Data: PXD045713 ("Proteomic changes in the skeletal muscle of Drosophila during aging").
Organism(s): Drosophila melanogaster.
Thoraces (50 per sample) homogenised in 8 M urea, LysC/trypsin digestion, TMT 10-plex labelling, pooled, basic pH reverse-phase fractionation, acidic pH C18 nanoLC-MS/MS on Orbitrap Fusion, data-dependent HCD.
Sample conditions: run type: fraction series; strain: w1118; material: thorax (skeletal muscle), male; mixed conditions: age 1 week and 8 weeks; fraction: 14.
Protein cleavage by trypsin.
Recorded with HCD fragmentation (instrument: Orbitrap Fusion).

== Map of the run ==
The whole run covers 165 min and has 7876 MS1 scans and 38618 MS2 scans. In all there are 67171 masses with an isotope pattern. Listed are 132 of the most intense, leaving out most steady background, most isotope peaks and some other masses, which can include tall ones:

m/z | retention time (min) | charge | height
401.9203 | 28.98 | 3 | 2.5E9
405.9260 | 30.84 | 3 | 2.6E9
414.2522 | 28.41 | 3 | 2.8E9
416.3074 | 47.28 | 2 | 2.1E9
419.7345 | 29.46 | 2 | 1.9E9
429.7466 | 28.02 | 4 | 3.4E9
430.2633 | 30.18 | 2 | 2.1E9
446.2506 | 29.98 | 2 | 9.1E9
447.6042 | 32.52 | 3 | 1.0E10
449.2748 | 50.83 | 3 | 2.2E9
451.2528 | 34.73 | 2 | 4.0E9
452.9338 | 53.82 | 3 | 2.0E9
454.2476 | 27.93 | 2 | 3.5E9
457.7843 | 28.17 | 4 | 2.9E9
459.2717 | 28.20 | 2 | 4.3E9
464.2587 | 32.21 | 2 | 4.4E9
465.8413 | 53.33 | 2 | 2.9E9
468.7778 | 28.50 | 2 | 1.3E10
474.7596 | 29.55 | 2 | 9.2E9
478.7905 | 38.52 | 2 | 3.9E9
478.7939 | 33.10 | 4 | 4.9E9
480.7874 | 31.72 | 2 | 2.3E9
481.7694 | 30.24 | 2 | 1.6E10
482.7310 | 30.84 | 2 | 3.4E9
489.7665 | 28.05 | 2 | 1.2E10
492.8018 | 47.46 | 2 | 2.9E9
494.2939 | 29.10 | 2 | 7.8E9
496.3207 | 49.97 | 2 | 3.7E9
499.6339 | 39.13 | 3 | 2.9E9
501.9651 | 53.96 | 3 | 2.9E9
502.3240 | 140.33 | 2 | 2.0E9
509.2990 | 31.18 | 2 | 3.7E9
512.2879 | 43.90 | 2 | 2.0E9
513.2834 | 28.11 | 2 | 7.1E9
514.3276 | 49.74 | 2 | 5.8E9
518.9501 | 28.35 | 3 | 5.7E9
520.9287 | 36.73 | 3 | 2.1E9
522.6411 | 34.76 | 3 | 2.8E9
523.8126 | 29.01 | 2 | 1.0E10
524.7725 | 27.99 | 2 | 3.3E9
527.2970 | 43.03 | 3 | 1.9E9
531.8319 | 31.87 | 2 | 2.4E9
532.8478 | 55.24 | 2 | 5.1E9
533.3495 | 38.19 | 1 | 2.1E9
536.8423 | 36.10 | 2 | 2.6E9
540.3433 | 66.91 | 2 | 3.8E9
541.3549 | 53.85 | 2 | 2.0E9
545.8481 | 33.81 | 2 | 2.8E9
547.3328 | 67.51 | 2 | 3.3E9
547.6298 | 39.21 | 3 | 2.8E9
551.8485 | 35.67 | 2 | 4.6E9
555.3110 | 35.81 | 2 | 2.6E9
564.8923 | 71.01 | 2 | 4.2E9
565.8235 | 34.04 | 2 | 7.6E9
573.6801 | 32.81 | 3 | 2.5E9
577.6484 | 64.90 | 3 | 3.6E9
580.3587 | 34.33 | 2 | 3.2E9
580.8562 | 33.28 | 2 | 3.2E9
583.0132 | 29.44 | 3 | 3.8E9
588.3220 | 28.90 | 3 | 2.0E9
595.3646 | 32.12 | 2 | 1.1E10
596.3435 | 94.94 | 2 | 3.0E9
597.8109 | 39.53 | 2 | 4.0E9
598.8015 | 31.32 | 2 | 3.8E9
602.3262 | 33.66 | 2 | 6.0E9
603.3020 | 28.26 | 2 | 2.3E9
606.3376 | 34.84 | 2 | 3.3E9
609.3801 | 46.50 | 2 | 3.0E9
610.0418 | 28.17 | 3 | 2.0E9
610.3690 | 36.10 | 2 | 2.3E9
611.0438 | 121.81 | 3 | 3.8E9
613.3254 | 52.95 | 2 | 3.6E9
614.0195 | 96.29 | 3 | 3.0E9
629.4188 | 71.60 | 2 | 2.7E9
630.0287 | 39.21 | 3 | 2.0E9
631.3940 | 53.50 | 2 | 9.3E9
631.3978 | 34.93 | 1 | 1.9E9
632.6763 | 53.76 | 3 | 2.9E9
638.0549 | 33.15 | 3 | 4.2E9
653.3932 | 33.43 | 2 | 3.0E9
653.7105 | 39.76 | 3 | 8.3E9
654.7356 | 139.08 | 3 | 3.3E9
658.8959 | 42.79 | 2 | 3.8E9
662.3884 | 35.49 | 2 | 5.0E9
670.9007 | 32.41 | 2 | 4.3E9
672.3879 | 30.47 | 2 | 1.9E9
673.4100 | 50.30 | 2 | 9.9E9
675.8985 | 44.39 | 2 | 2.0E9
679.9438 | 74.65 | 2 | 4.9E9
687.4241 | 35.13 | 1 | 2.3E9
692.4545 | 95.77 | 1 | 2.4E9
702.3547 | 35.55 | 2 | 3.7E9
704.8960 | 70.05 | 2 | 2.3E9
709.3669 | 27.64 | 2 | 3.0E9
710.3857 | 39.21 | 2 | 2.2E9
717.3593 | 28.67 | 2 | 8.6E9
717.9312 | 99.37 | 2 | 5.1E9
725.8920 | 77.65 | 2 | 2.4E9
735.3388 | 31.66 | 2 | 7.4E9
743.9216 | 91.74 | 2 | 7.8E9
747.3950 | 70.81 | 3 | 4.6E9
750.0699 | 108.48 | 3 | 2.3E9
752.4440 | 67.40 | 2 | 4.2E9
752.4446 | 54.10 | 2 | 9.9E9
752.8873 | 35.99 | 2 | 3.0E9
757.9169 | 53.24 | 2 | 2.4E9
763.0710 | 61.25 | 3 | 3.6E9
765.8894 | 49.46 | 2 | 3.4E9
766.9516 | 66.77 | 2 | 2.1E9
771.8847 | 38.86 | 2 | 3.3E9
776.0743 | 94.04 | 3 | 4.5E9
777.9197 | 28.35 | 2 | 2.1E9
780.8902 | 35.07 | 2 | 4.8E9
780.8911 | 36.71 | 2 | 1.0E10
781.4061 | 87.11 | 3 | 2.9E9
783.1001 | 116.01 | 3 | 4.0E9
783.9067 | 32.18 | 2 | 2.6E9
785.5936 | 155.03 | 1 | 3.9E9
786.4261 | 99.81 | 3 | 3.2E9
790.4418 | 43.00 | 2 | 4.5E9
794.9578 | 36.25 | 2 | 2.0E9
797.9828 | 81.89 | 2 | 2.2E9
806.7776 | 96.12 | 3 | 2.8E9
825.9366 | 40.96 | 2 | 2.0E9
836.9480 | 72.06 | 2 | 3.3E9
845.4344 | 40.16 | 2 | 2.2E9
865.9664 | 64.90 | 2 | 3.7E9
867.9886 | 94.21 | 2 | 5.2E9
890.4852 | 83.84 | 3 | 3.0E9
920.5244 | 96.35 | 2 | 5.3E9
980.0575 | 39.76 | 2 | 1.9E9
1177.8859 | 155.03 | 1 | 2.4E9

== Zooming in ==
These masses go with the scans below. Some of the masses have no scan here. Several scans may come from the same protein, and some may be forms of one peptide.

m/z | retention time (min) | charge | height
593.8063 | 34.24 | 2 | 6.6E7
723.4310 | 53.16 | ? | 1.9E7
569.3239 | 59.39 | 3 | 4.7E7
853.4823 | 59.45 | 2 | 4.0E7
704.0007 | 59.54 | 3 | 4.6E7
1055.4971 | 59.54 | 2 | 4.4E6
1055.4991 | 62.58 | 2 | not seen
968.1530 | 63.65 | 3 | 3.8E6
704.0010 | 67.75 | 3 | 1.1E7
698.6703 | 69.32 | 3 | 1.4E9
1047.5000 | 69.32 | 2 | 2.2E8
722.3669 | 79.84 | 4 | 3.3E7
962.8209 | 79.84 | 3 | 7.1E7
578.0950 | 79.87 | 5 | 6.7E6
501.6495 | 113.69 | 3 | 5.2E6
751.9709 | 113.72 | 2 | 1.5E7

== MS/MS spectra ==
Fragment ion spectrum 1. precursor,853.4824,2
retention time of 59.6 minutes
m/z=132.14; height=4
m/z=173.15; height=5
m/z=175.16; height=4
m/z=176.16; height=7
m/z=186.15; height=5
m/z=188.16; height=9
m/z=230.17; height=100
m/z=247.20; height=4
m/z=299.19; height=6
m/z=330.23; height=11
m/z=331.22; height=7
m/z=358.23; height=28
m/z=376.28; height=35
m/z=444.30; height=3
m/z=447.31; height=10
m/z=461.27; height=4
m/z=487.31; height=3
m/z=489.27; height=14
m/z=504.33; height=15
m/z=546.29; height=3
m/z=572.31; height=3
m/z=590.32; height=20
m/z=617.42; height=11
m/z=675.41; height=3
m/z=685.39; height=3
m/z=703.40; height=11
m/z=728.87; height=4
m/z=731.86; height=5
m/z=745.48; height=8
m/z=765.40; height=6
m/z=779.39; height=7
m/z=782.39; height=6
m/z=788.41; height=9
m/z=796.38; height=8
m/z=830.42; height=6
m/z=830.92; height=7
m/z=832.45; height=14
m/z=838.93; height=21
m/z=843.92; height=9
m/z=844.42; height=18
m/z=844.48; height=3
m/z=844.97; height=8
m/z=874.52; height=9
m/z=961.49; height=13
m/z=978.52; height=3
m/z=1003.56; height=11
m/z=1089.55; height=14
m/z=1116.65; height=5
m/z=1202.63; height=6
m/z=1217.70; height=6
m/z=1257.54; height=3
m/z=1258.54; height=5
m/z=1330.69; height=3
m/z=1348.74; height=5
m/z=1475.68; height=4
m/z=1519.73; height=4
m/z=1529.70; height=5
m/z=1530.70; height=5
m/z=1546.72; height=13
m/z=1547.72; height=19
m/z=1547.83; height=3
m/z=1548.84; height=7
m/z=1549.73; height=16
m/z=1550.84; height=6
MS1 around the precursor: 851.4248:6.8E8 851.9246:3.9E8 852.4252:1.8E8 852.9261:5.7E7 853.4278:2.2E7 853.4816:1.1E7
Interpreted peaks: tag ion (230.17), y1 (376.28), b1 (358.23), b3 (590.32), y2 (504.33), b5 (832.45), b7 (1089.55), b2 (489.27), b6 (961.49), a1 (330.23), b4 (703.40), y6 (1003.56), y3 (617.42), y5 (874.52), y4 (745.48), parent-NH3++ (844.97), b8 (1202.63), y8 (1217.70), y7 (1116.65), y9 (1348.74), a2 (461.27), parent-H2O++ (844.48), y2-NH3 (487.31), a4 (675.41), b3-H2O (572.31), b4-H2O (685.39), b9 (1330.69)
Call: [TMT6plex]-QMTIEEQLQK[TMT6plex] (0.99)
From: Sarcomere length short, isoform B (sals, Q9VGN4)

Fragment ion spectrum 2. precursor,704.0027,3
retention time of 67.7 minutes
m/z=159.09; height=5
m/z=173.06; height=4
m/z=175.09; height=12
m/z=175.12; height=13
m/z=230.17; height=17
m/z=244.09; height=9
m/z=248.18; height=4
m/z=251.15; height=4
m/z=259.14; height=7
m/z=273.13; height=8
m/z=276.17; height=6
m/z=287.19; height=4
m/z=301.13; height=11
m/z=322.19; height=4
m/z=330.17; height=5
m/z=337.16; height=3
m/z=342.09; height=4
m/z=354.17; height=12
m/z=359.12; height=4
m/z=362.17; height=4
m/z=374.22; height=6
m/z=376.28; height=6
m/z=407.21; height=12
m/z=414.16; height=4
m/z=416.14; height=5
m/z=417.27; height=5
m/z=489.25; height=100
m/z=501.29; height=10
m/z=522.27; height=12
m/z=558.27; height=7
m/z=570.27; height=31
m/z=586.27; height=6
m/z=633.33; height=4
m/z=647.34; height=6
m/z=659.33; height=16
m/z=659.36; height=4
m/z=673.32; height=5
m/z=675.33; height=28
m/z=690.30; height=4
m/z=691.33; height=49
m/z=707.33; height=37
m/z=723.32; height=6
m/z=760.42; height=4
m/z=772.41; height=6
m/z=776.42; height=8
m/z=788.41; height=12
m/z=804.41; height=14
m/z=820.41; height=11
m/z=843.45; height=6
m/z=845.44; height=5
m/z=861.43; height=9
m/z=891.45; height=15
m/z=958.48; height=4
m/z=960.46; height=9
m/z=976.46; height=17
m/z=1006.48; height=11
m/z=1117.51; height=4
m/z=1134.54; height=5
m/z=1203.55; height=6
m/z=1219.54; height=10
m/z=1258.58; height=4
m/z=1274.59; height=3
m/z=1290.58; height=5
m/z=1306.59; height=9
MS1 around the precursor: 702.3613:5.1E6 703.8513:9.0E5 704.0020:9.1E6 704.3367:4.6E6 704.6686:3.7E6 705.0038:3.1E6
Interpreted peaks: b3 (489.25), b4 (691.33), y5 (707.33), y4 (570.27), b7 (976.46), tag ion (230.17), y7 (891.45), b5 (804.41), y1 (175.12), y5++ (354.17), y3 (407.21), y6 (820.41), internal HY (301.13), y8 (1006.48), b9 (1219.54), internal DQ (244.09), b6 (861.43), y11 (1306.59), a5 (776.42), internal HY-CO (273.13), y2-NH3 (259.14), b2 (374.22), y2 (276.17), W immonium (159.09), b10 (1290.58), b4-H2O (673.32), internal GDQD (416.14), y9 (1134.54), y9-NH3 (1117.51), internal GD (173.06), internal DQD (359.12), internal AIH (322.19), y5-NH3 (690.30), internal IH (251.15), b1 (287.19)
Call: [TMT6plex]-GSDW[Oxidation]LGDQDAIHYMTR (0.99)
From: Succinate dehydrogenase [ubiquinone] flavoprotein subunit, mitochondrial (SdhA, Q94523)

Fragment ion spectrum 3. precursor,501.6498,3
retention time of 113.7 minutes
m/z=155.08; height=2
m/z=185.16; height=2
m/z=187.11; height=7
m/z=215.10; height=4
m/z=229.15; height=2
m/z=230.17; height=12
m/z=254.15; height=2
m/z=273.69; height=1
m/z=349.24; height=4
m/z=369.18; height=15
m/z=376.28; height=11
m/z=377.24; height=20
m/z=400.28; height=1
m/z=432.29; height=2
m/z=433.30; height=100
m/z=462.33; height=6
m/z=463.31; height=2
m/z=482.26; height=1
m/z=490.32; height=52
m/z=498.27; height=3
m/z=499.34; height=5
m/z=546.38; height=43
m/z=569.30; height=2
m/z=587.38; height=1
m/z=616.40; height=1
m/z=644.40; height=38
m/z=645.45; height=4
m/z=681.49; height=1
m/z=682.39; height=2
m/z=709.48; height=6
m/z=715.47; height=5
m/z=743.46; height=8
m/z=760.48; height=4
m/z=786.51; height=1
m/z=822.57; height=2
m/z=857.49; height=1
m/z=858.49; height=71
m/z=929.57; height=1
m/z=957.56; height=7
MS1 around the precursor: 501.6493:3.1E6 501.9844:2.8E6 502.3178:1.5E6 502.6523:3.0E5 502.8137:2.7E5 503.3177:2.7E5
Interpreted peaks: y2 (433.30), b6 (858.49), b2 (490.32), y3 (546.38), b4 (644.40), b1 (377.24), internal PGVD (369.18), tag ion (230.17), y1 (376.28), b5 (743.46), internal VD-CO (187.11), b7 (957.56), a2 (462.33), a5 (715.47), y5 (760.48), y4 (645.45), internal VD (215.10), a1 (349.24), internal PGV (254.15), internal PG (155.08), a7 (929.57), b3 (587.38), a4 (616.40), y3++ (273.69)
Call: [TMT6plex]-FLPGVDVLGK[TMT6plex] (0.99)
From: NFU1 iron-sulfur cluster scaffold homolog, mitochondrial (CG32500, Q8SY96)

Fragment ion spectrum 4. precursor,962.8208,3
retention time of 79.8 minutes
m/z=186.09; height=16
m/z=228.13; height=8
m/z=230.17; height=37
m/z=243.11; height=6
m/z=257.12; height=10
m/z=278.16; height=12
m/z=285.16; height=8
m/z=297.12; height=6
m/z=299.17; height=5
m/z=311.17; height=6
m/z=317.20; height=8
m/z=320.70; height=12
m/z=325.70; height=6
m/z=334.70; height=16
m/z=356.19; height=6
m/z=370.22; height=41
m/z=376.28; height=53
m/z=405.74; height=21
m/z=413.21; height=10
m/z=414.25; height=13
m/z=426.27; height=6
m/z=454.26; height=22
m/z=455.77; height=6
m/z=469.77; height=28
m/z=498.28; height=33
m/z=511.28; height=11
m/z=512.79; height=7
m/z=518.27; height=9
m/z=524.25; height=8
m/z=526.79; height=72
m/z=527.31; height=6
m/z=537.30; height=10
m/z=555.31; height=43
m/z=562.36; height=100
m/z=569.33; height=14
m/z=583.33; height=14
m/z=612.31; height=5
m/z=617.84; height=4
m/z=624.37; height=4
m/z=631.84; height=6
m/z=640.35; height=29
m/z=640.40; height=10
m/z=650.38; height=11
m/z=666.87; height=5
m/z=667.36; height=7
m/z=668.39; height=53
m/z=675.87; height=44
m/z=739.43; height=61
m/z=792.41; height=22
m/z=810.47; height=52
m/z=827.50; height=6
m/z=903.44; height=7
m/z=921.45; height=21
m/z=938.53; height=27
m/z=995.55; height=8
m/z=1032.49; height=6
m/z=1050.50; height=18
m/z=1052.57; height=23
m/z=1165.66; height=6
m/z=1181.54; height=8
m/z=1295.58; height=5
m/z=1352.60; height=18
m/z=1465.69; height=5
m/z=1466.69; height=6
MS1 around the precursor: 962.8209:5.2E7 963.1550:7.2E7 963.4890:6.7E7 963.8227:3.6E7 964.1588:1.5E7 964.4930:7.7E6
Interpreted peaks: y2 (562.36), b9++ (526.79), b5 (739.43), b4 (668.39), y1 (376.28), b6 (810.47), b12++ (675.87), b3 (555.31), b5++ (370.22), tag ion (230.17), b8++ (498.28), b11++ (640.35), b7++ (469.77), b7 (938.53), b9 (1052.57), y4 (792.41), b2 (454.26), y5 (921.45), b6++ (405.74), y6 (1050.50), y9 (1352.60), internal QG (186.09), b4++ (334.70), b10++ (583.33), b3++ (278.16), b4-H2O (650.38), a4 (640.40), b3-H2O (537.30), internal AQG (257.12), b9-NH3++ (518.27), b8 (995.55), b1 (317.20), internal GIN (285.16), y7 (1181.54), internal IN (228.13), b12-NH3++ (667.36), y5-H2O (903.44), b10 (1165.66), y6-H2O (1032.49), internal QGGI (356.19), y10 13C (1466.69), a3 (527.31), internal QGG (243.11), b4-H2O++ (325.70), b11-NH3++ (631.84), a2 (426.27), y10 (1465.69), y8 (1295.58), internal INA (299.17), b12-H2O++ (666.87)
Call: [TMT6plex]-SHTIAAQGGINAALGNMEEDDWK[TMT6plex] (0.99)
From: Succinate dehydrogenase [ubiquinone] flavoprotein subunit, mitochondrial (SdhA, Q94523)

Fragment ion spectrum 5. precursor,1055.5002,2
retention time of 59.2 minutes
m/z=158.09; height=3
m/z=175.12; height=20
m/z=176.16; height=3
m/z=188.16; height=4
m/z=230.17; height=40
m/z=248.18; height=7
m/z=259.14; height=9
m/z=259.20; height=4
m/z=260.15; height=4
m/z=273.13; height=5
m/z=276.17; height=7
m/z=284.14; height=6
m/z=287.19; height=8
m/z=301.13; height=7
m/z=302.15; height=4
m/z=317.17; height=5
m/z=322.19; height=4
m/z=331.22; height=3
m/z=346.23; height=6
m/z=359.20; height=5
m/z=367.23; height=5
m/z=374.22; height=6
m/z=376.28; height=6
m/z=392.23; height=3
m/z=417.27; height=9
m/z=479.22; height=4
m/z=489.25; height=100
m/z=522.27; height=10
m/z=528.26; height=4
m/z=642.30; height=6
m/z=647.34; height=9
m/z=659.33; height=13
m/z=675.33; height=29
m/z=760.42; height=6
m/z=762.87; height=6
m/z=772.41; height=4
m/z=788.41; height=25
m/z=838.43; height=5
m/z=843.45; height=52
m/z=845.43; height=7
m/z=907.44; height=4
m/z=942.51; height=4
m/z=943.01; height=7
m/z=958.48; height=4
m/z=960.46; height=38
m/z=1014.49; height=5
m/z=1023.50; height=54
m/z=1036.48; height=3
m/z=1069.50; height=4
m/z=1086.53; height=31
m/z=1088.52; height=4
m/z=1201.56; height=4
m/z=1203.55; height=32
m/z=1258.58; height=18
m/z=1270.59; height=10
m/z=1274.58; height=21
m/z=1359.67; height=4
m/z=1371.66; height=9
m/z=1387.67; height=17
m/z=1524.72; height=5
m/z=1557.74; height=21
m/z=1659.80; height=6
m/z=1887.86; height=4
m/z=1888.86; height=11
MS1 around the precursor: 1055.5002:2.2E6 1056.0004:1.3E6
The same neutral mass as scan 2, in a different charge state, but 9 min earlier. A modification may sit on another residue here, which would move the fragments between the two sites. Shared peaks include that scan's b1, b2, b3, y1 and y2.
Interpreted peaks: b3 (489.25), parent-CH4SO++ (1023.50), y7-CH4SO (843.45), tag ion (230.17), b7 (960.46), b9 (1203.55), y9-CH4SO (1086.53), b4 (675.33), b5 (788.41), b10 (1274.58), y13-CH4SO (1557.74), y1 (175.12), y11-CH4SO (1258.58), b11 (1387.67), y5-CH4SO (659.33), y4-CH4SO (522.27), y12-CH4SO (1371.66), y2-NH3 (259.14), a4 (647.34), b1 (287.19), internal HY (301.13), b6 (845.43), y2 (276.17), a2 (346.23), a5 (760.42), b2 (374.22), b12++ (762.87), internal HY-CO (273.13), y3-CH4SO (359.20), b12 (1524.72), a11 (1359.67), internal AIH (322.19), b8 (1088.52), y6-CH4SO (772.41), y8-CH4SO (958.48), a1 (259.20), y7 (907.44), y10-CH4SO (1201.56), y1-NH3 (158.09)
Call: [TMT6plex]-GSDWLGDQDAIHYM[Oxidation]TR (0.99)
From: Succinate dehydrogenase [ubiquinone] flavoprotein subunit, mitochondrial (SdhA, Q94523)

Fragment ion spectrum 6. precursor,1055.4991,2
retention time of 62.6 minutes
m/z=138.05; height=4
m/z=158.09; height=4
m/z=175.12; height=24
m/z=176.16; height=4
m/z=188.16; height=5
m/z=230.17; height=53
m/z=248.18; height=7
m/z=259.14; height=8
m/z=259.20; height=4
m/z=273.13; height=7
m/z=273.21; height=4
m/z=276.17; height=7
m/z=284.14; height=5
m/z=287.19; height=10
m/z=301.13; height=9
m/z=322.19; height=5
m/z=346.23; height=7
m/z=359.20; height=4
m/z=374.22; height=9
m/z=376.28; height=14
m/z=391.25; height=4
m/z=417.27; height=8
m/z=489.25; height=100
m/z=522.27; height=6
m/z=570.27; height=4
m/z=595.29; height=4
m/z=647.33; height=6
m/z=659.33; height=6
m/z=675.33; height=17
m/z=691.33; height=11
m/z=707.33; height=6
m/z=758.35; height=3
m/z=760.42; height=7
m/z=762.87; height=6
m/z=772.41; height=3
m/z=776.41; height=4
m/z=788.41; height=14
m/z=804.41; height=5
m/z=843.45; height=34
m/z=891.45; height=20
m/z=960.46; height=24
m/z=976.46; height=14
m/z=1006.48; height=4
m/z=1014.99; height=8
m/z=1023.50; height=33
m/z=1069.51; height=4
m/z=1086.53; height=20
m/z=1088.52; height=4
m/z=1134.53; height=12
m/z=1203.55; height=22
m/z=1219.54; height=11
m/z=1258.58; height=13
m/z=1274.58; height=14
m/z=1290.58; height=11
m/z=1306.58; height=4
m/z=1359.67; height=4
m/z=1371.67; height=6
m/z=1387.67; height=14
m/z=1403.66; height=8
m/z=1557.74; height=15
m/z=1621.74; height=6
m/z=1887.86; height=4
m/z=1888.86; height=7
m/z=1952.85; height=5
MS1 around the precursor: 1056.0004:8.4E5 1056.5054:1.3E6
Same precursor as scan 5, but 3 min later. A modification may sit on another residue here, which would move the fragments between the two sites. The peaks in common include that scan's b1, b2, b3, y1 and y2.
Interpreted peaks: b3 (489.25), tag ion (230.17), y1 (175.12), y7 (891.45), b7 (976.46), y9 (1134.53), b9 (1219.54), b4 (691.33), b10 (1290.58), b1 (287.19), b2 (374.22), y2-NH3 (259.14), b11 (1403.66), a2 (346.23), y2 (276.17), y5 (707.33), y13 (1621.74), b5 (804.41), internal AIH (322.19), y11 (1306.58), y4 (570.27), y8 (1006.48), y1-NH3 (158.09), a5 (776.41), a1 (259.20)
Call: [TMT6plex]-GSDW[Oxidation]LGDQDAIHYMTR (0.99)
From: Succinate dehydrogenase [ubiquinone] flavoprotein subunit, mitochondrial (SdhA, Q94523)

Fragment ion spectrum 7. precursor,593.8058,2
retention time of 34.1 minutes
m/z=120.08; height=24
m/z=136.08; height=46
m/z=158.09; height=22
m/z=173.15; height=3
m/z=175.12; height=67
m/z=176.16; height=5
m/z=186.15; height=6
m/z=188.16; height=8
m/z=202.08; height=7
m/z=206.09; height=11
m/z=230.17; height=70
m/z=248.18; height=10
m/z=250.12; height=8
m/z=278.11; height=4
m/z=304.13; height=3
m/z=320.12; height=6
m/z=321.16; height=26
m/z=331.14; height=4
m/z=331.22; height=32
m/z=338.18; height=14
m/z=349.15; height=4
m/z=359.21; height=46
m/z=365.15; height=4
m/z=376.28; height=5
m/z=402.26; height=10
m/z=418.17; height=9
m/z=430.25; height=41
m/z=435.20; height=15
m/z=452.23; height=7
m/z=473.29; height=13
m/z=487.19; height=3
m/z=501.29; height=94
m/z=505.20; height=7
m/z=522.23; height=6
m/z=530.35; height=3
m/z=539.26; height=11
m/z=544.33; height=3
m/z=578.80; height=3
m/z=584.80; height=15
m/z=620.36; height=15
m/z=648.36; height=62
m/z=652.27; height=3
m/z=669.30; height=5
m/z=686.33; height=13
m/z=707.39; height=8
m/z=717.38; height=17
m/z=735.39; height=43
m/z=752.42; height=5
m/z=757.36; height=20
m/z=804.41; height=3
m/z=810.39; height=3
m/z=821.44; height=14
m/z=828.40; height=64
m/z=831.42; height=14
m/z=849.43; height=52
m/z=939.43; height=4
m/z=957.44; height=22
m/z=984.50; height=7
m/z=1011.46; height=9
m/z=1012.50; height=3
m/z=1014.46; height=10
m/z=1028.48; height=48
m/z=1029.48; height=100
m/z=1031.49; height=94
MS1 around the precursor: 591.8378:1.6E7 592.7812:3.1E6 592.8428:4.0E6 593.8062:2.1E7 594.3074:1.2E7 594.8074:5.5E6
Interpreted peaks: b3 (501.29), tag ion (230.17), y1 (175.12), y7 (828.40), b4 (648.36), b6 (849.43), b1 (359.21), Y immonium (136.08), b5 (735.39), b2 (430.25), a1 (331.22), y2-NH3 (321.16), F immonium (120.08), y1-NH3 (158.09), y6 (757.36), b5-H2O (717.38), a4 (620.36), y3-NH3 (435.20), parent-H2O++ (584.80), y2 (338.18), a6 (821.44), b6-H2O (831.42), y5 (686.33), a3 (473.29), y4 (539.26), a2 (402.26), internal NY-CO (250.12), a5 (707.39), internal SN (202.08), y3 (452.23), a7 (984.50), y4-NH3 (522.23), y5-NH3 (669.30), internal FSN (349.15), internal NY (278.11), internal SNY (365.15), internal FSN-H2O (331.14), b7 (1012.50), y7-H2O (810.39)
Call: [TMT6plex]-EAAFSNYR (0.99)
From: UNC93-like protein (CG4928, Q9Y115)

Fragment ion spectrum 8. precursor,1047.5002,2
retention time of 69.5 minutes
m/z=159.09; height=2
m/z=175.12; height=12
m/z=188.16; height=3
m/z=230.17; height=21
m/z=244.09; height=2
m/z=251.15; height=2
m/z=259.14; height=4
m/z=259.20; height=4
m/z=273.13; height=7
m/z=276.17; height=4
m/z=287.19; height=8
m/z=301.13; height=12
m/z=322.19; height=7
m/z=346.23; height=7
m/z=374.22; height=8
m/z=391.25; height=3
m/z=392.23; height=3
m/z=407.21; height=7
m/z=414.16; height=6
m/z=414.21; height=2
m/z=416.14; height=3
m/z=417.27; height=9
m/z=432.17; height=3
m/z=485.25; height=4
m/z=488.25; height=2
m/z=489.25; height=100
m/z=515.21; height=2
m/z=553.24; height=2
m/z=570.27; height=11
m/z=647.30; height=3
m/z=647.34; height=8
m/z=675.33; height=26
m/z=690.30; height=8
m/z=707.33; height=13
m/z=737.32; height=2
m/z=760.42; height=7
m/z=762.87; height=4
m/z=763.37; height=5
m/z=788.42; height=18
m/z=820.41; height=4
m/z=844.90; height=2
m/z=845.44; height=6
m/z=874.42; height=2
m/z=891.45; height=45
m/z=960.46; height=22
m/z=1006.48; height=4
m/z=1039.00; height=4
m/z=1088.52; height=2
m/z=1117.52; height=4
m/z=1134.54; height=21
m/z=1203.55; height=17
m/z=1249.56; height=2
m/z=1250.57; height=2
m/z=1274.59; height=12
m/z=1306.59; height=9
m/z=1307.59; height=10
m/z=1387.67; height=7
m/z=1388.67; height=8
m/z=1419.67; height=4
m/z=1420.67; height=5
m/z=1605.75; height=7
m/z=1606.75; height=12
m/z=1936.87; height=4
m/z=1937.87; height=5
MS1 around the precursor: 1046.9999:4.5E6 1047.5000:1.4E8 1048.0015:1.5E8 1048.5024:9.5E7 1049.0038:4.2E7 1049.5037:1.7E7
Against scan 6, this peptide measures about 16.00 Da lighter. Recurring here: that scan's y1, y2, y4, y5, y7, y8, y9 and y11. Moved by the same mass: scan 6's b4 to 675.33, b5 to 788.42, b7 to 960.46, b9 to 1203.55, b10 to 1274.59.
Interpreted peaks: b3 (489.25), y7 (891.45), b4 (675.33), b7 (960.46), tag ion (230.17), y9 (1134.54), b5 (788.42), b9 (1203.55), y5 (707.33), internal HY (301.13), y13 13C (1606.75), y1 (175.12), b10 (1274.59), y4 (570.27), y11 13C (1307.59), y11 (1306.59), b1 (287.19), b2 (374.22), b11 13C (1388.67), a4 (647.34), y5-NH3 (690.30), b11 (1387.67), internal HY-CO (273.13), y13 (1605.75), a5 (760.42), a2 (346.23), y3 (407.21), internal AIH (322.19), b6 (845.44), b12++ 13C (763.37), y12 13C (1420.67), parent-NH3++ (1039.00), y2 (276.17), y6 (820.41), a1 (259.20), y2-NH3 (259.14), y9-NH3 (1117.52), b12++ (762.87), y12 (1419.67), internal AIHY (485.25), y8 (1006.48), internal HYM (432.17), internal GDQD (416.14), internal IHY (414.21), W immonium (159.09), y10 13C (1250.57), internal IH (251.15), internal DQ (244.09), y10 (1249.56), b8 (1088.52), y7-NH3 (874.42), y4-NH3 (553.24)
Call: [TMT6plex]-GSDWLGDQDAIHYMTR (0.99)
From: Succinate dehydrogenase [ubiquinone] flavoprotein subunit, mitochondrial (SdhA, Q94523)

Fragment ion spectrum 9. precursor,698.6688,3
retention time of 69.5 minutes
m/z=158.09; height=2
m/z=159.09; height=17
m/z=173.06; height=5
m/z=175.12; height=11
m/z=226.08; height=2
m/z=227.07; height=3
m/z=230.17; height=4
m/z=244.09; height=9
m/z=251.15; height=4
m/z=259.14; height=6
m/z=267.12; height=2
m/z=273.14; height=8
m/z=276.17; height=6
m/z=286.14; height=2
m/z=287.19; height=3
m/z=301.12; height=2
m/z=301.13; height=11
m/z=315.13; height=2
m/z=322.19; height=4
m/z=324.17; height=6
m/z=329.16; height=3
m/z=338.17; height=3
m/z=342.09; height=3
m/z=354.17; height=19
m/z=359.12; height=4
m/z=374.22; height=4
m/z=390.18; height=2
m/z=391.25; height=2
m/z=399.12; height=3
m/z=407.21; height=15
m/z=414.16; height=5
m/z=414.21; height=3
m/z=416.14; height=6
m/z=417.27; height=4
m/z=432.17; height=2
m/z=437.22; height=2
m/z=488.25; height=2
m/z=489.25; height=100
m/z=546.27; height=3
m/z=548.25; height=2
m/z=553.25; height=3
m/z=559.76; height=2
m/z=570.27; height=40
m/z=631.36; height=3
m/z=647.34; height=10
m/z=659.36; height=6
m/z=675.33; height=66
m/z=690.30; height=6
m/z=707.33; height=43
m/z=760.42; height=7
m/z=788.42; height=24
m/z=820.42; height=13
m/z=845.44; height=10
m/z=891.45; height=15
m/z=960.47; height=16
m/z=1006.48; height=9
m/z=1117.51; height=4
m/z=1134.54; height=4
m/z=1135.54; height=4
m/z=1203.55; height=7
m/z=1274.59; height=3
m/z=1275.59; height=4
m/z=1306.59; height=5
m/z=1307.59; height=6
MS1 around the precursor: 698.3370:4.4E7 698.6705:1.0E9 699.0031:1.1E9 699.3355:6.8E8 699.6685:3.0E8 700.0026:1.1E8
Same neutral mass as scan 8, at another charge and at about the same time. Shared peaks include scan 8's y3, y4, y5, y6, y7, y8, y9 and y11.
Interpreted peaks: b3 (489.25), b4 (675.33), y5 (707.33), y4 (570.27), b5 (788.42), y5++ (354.17), W immonium (159.09), b7 (960.47), y3 (407.21), y7 (891.45), y6 (820.42), y1 (175.12), internal HY (301.13), a4 (647.34), b6 (845.44), y8 (1006.48), internal DQ (244.09), internal HY-CO (273.14), a5 (760.42), b9 (1203.55), y11 13C (1307.59), y2 (276.17), y2-NH3 (259.14), internal GDQD (416.14), y5-NH3 (690.30), internal GD (173.06), y11 (1306.59), tag ion (230.17), internal DQD (359.12), b2 (374.22), internal IH (251.15), b10 13C (1275.59), y9-NH3 (1117.51), y9 13C (1135.54), y9 (1134.54), internal AIH (322.19), b10 (1274.59), internal IHY (414.21), b1 (287.19), y4-NH3 (553.25), internal GDQ (301.12), internal HYM (432.17), internal QDA (315.13), internal DAIH (437.22), internal LGD (286.14), y3-NH3 (390.18), y1-NH3 (158.09)
Call: [TMT6plex]-GSDWLGDQDAIHYMTR (0.99)
From: Succinate dehydrogenase [ubiquinone] flavoprotein subunit, mitochondrial (SdhA, Q94523)

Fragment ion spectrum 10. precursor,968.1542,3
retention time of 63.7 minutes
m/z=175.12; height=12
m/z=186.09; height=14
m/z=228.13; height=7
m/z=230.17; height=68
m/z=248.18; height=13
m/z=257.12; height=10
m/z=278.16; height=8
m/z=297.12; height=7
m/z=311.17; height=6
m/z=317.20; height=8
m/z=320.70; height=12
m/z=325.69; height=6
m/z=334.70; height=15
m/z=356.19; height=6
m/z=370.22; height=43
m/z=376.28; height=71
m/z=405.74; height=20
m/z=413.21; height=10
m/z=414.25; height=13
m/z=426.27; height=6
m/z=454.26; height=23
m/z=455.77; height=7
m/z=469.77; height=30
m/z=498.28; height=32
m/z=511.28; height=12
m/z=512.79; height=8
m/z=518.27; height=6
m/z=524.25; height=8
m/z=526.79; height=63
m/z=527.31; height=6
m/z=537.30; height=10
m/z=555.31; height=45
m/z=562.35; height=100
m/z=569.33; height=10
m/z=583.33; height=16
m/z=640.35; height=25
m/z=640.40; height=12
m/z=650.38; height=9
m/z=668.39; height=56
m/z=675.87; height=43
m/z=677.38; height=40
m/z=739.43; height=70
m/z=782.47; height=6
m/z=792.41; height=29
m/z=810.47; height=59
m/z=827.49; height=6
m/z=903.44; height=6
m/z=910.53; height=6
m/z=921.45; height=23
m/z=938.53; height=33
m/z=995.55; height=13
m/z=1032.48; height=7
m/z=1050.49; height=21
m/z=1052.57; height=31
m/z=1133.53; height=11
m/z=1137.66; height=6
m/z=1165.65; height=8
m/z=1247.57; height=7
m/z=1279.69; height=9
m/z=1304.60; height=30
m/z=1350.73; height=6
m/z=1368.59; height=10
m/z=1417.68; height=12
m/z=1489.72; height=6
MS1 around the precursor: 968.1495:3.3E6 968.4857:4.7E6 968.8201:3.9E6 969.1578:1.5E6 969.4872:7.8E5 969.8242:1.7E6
Against scan 4, the neutral mass is about 16.00 Da heavier. Recurring here: scan 4's b10++, b11++, b12++, y1, y2, y4, y5 and y6. Shifted by that mass: scan 4's y9 to 1368.59.
Interpreted peaks: y2 (562.35), y1 (376.28), b5 (739.43), tag ion (230.17), b9++ (526.79), b6 (810.47), b4 (668.39), b3 (555.31), b5++ (370.22), b12++ (675.87), y3 (677.38), b7 (938.53), b8++ (498.28), b9 (1052.57), y9-CH4SO (1304.60), b7++ (469.77), y4 (792.41), b11++ (640.35), b2 (454.26), y5 (921.45), y6 (1050.49), b6++ (405.74), b10++ (583.33), b4++ (334.70), internal QG (186.09), b8 (995.55), y10-CH4SO (1417.68), a4 (640.40), y7-CH4SO (1133.53), y9 (1368.59), internal AQG (257.12), b3-H2O (537.30), b4-H2O (650.38), b11 (1279.69), b10 (1165.65), b1 (317.20), b3++ (278.16), y8-CH4SO (1247.57), y6-H2O (1032.48), internal IN (228.13), b4-H2O++ (325.69), b9-NH3++ (518.27), a6 (782.47), b12 (1350.73), a2 (426.27), a10 (1137.66), internal QGGI (356.19), a3 (527.31), y5-H2O (903.44), a7 (910.53)
Call: [TMT6plex]-SHTIAAQGGINAALGNM[Oxidation]EEDDWK[TMT6plex] (0.99)
From: Succinate dehydrogenase [ubiquinone] flavoprotein subunit, mitochondrial (SdhA, Q94523)

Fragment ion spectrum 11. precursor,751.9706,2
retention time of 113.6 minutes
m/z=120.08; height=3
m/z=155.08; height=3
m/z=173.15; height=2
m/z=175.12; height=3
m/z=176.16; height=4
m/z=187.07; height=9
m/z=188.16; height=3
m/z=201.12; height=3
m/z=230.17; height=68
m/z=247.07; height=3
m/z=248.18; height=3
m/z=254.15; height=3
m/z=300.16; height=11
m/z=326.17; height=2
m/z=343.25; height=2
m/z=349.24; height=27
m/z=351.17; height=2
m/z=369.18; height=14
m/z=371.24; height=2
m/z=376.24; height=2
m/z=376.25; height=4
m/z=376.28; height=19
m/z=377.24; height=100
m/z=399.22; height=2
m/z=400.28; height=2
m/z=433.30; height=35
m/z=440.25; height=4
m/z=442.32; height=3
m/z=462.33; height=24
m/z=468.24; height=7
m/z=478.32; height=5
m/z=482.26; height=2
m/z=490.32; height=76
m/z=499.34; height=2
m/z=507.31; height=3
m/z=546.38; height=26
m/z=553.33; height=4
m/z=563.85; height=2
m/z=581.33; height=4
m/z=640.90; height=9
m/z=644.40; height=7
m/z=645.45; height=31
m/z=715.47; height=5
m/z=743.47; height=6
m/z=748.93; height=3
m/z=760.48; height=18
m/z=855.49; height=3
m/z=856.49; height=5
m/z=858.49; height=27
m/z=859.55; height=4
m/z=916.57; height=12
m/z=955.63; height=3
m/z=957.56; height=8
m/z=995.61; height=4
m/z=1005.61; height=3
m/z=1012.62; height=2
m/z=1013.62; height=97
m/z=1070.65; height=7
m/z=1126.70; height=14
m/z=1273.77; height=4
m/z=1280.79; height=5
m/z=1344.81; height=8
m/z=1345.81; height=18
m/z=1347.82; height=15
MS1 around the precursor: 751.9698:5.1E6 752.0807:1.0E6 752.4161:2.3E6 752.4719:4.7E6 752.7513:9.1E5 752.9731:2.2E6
The same neutral mass as scan 3, at another charge and at about the same time. Recurring here: scan 3's b5, b6, b7, y1, y2, y3, y4 and y5.
Interpreted peaks: b1 (377.24), y8 (1013.62), b2 (490.32), tag ion (230.17), y2 (433.30), y4 (645.45), b6 (858.49), a1 (349.24), y3 (546.38), a2 (462.33), y1 (376.28), y5 (760.48), y9 (1126.70), internal PGVD (369.18), y7 (916.57), b7 (957.56), b8 (1070.65), internal PGVDV (468.24), b4 (644.40), b5 (743.47), a5 (715.47), y6 (859.55), internal PGVDVL (581.33), y8-H2O (995.61), y8++ (507.31), F immonium (120.08), internal PGV (254.15), internal PG (155.08), y9++ (563.85)
Call: [TMT6plex]-FLPGVDVLGK[TMT6plex] (0.99)
From: NFU1 iron-sulfur cluster scaffold homolog, mitochondrial (CG32500, Q8SY96)

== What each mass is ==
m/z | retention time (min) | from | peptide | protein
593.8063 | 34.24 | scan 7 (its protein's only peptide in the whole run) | [TMT6plex]-EAAFSNYR | CG4928 (rests on one peptide)
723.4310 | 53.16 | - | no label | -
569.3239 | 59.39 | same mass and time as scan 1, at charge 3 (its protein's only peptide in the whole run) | [TMT6plex]-QMTIEEQLQK[TMT6plex] | sals (rests on one peptide)
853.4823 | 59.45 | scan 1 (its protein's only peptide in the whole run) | [TMT6plex]-QMTIEEQLQK[TMT6plex] | sals (rests on one peptide)
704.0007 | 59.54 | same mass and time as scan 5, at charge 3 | [TMT6plex]-GSDWLGDQDAIHYM[Oxidation]TR | SdhA
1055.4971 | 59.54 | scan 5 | [TMT6plex]-GSDWLGDQDAIHYM[Oxidation]TR | SdhA
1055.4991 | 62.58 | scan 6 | [TMT6plex]-GSDW[Oxidation]LGDQDAIHYMTR | SdhA
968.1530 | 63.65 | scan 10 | [TMT6plex]-SHTIAAQGGINAALGNM[Oxidation]EEDDWK[TMT6plex] | SdhA
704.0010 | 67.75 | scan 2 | [TMT6plex]-GSDW[Oxidation]LGDQDAIHYMTR | SdhA
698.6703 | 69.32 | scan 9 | [TMT6plex]-GSDWLGDQDAIHYMTR | SdhA
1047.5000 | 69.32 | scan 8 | [TMT6plex]-GSDWLGDQDAIHYMTR | SdhA
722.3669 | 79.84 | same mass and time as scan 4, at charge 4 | [TMT6plex]-SHTIAAQGGINAALGNMEEDDWK[TMT6plex] | SdhA
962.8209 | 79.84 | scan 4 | [TMT6plex]-SHTIAAQGGINAALGNMEEDDWK[TMT6plex] | SdhA
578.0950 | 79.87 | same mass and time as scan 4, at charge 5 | [TMT6plex]-SHTIAAQGGINAALGNMEEDDWK[TMT6plex] | SdhA
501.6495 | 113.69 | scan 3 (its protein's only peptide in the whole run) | [TMT6plex]-FLPGVDVLGK[TMT6plex] | CG32500 (rests on one peptide)
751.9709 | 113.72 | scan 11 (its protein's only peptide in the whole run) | [TMT6plex]-FLPGVDVLGK[TMT6plex] | CG32500 (rests on one peptide)

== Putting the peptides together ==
- Scans 2, 4, 5, 6, 8, 9 and 10: 2 peptides of Succinate dehydrogenase [ubiquinone] flavoprotein subunit, mitochondrial (SdhA, Q94523). These scans cover residues 95-117 and 126-141 of its 661 residues.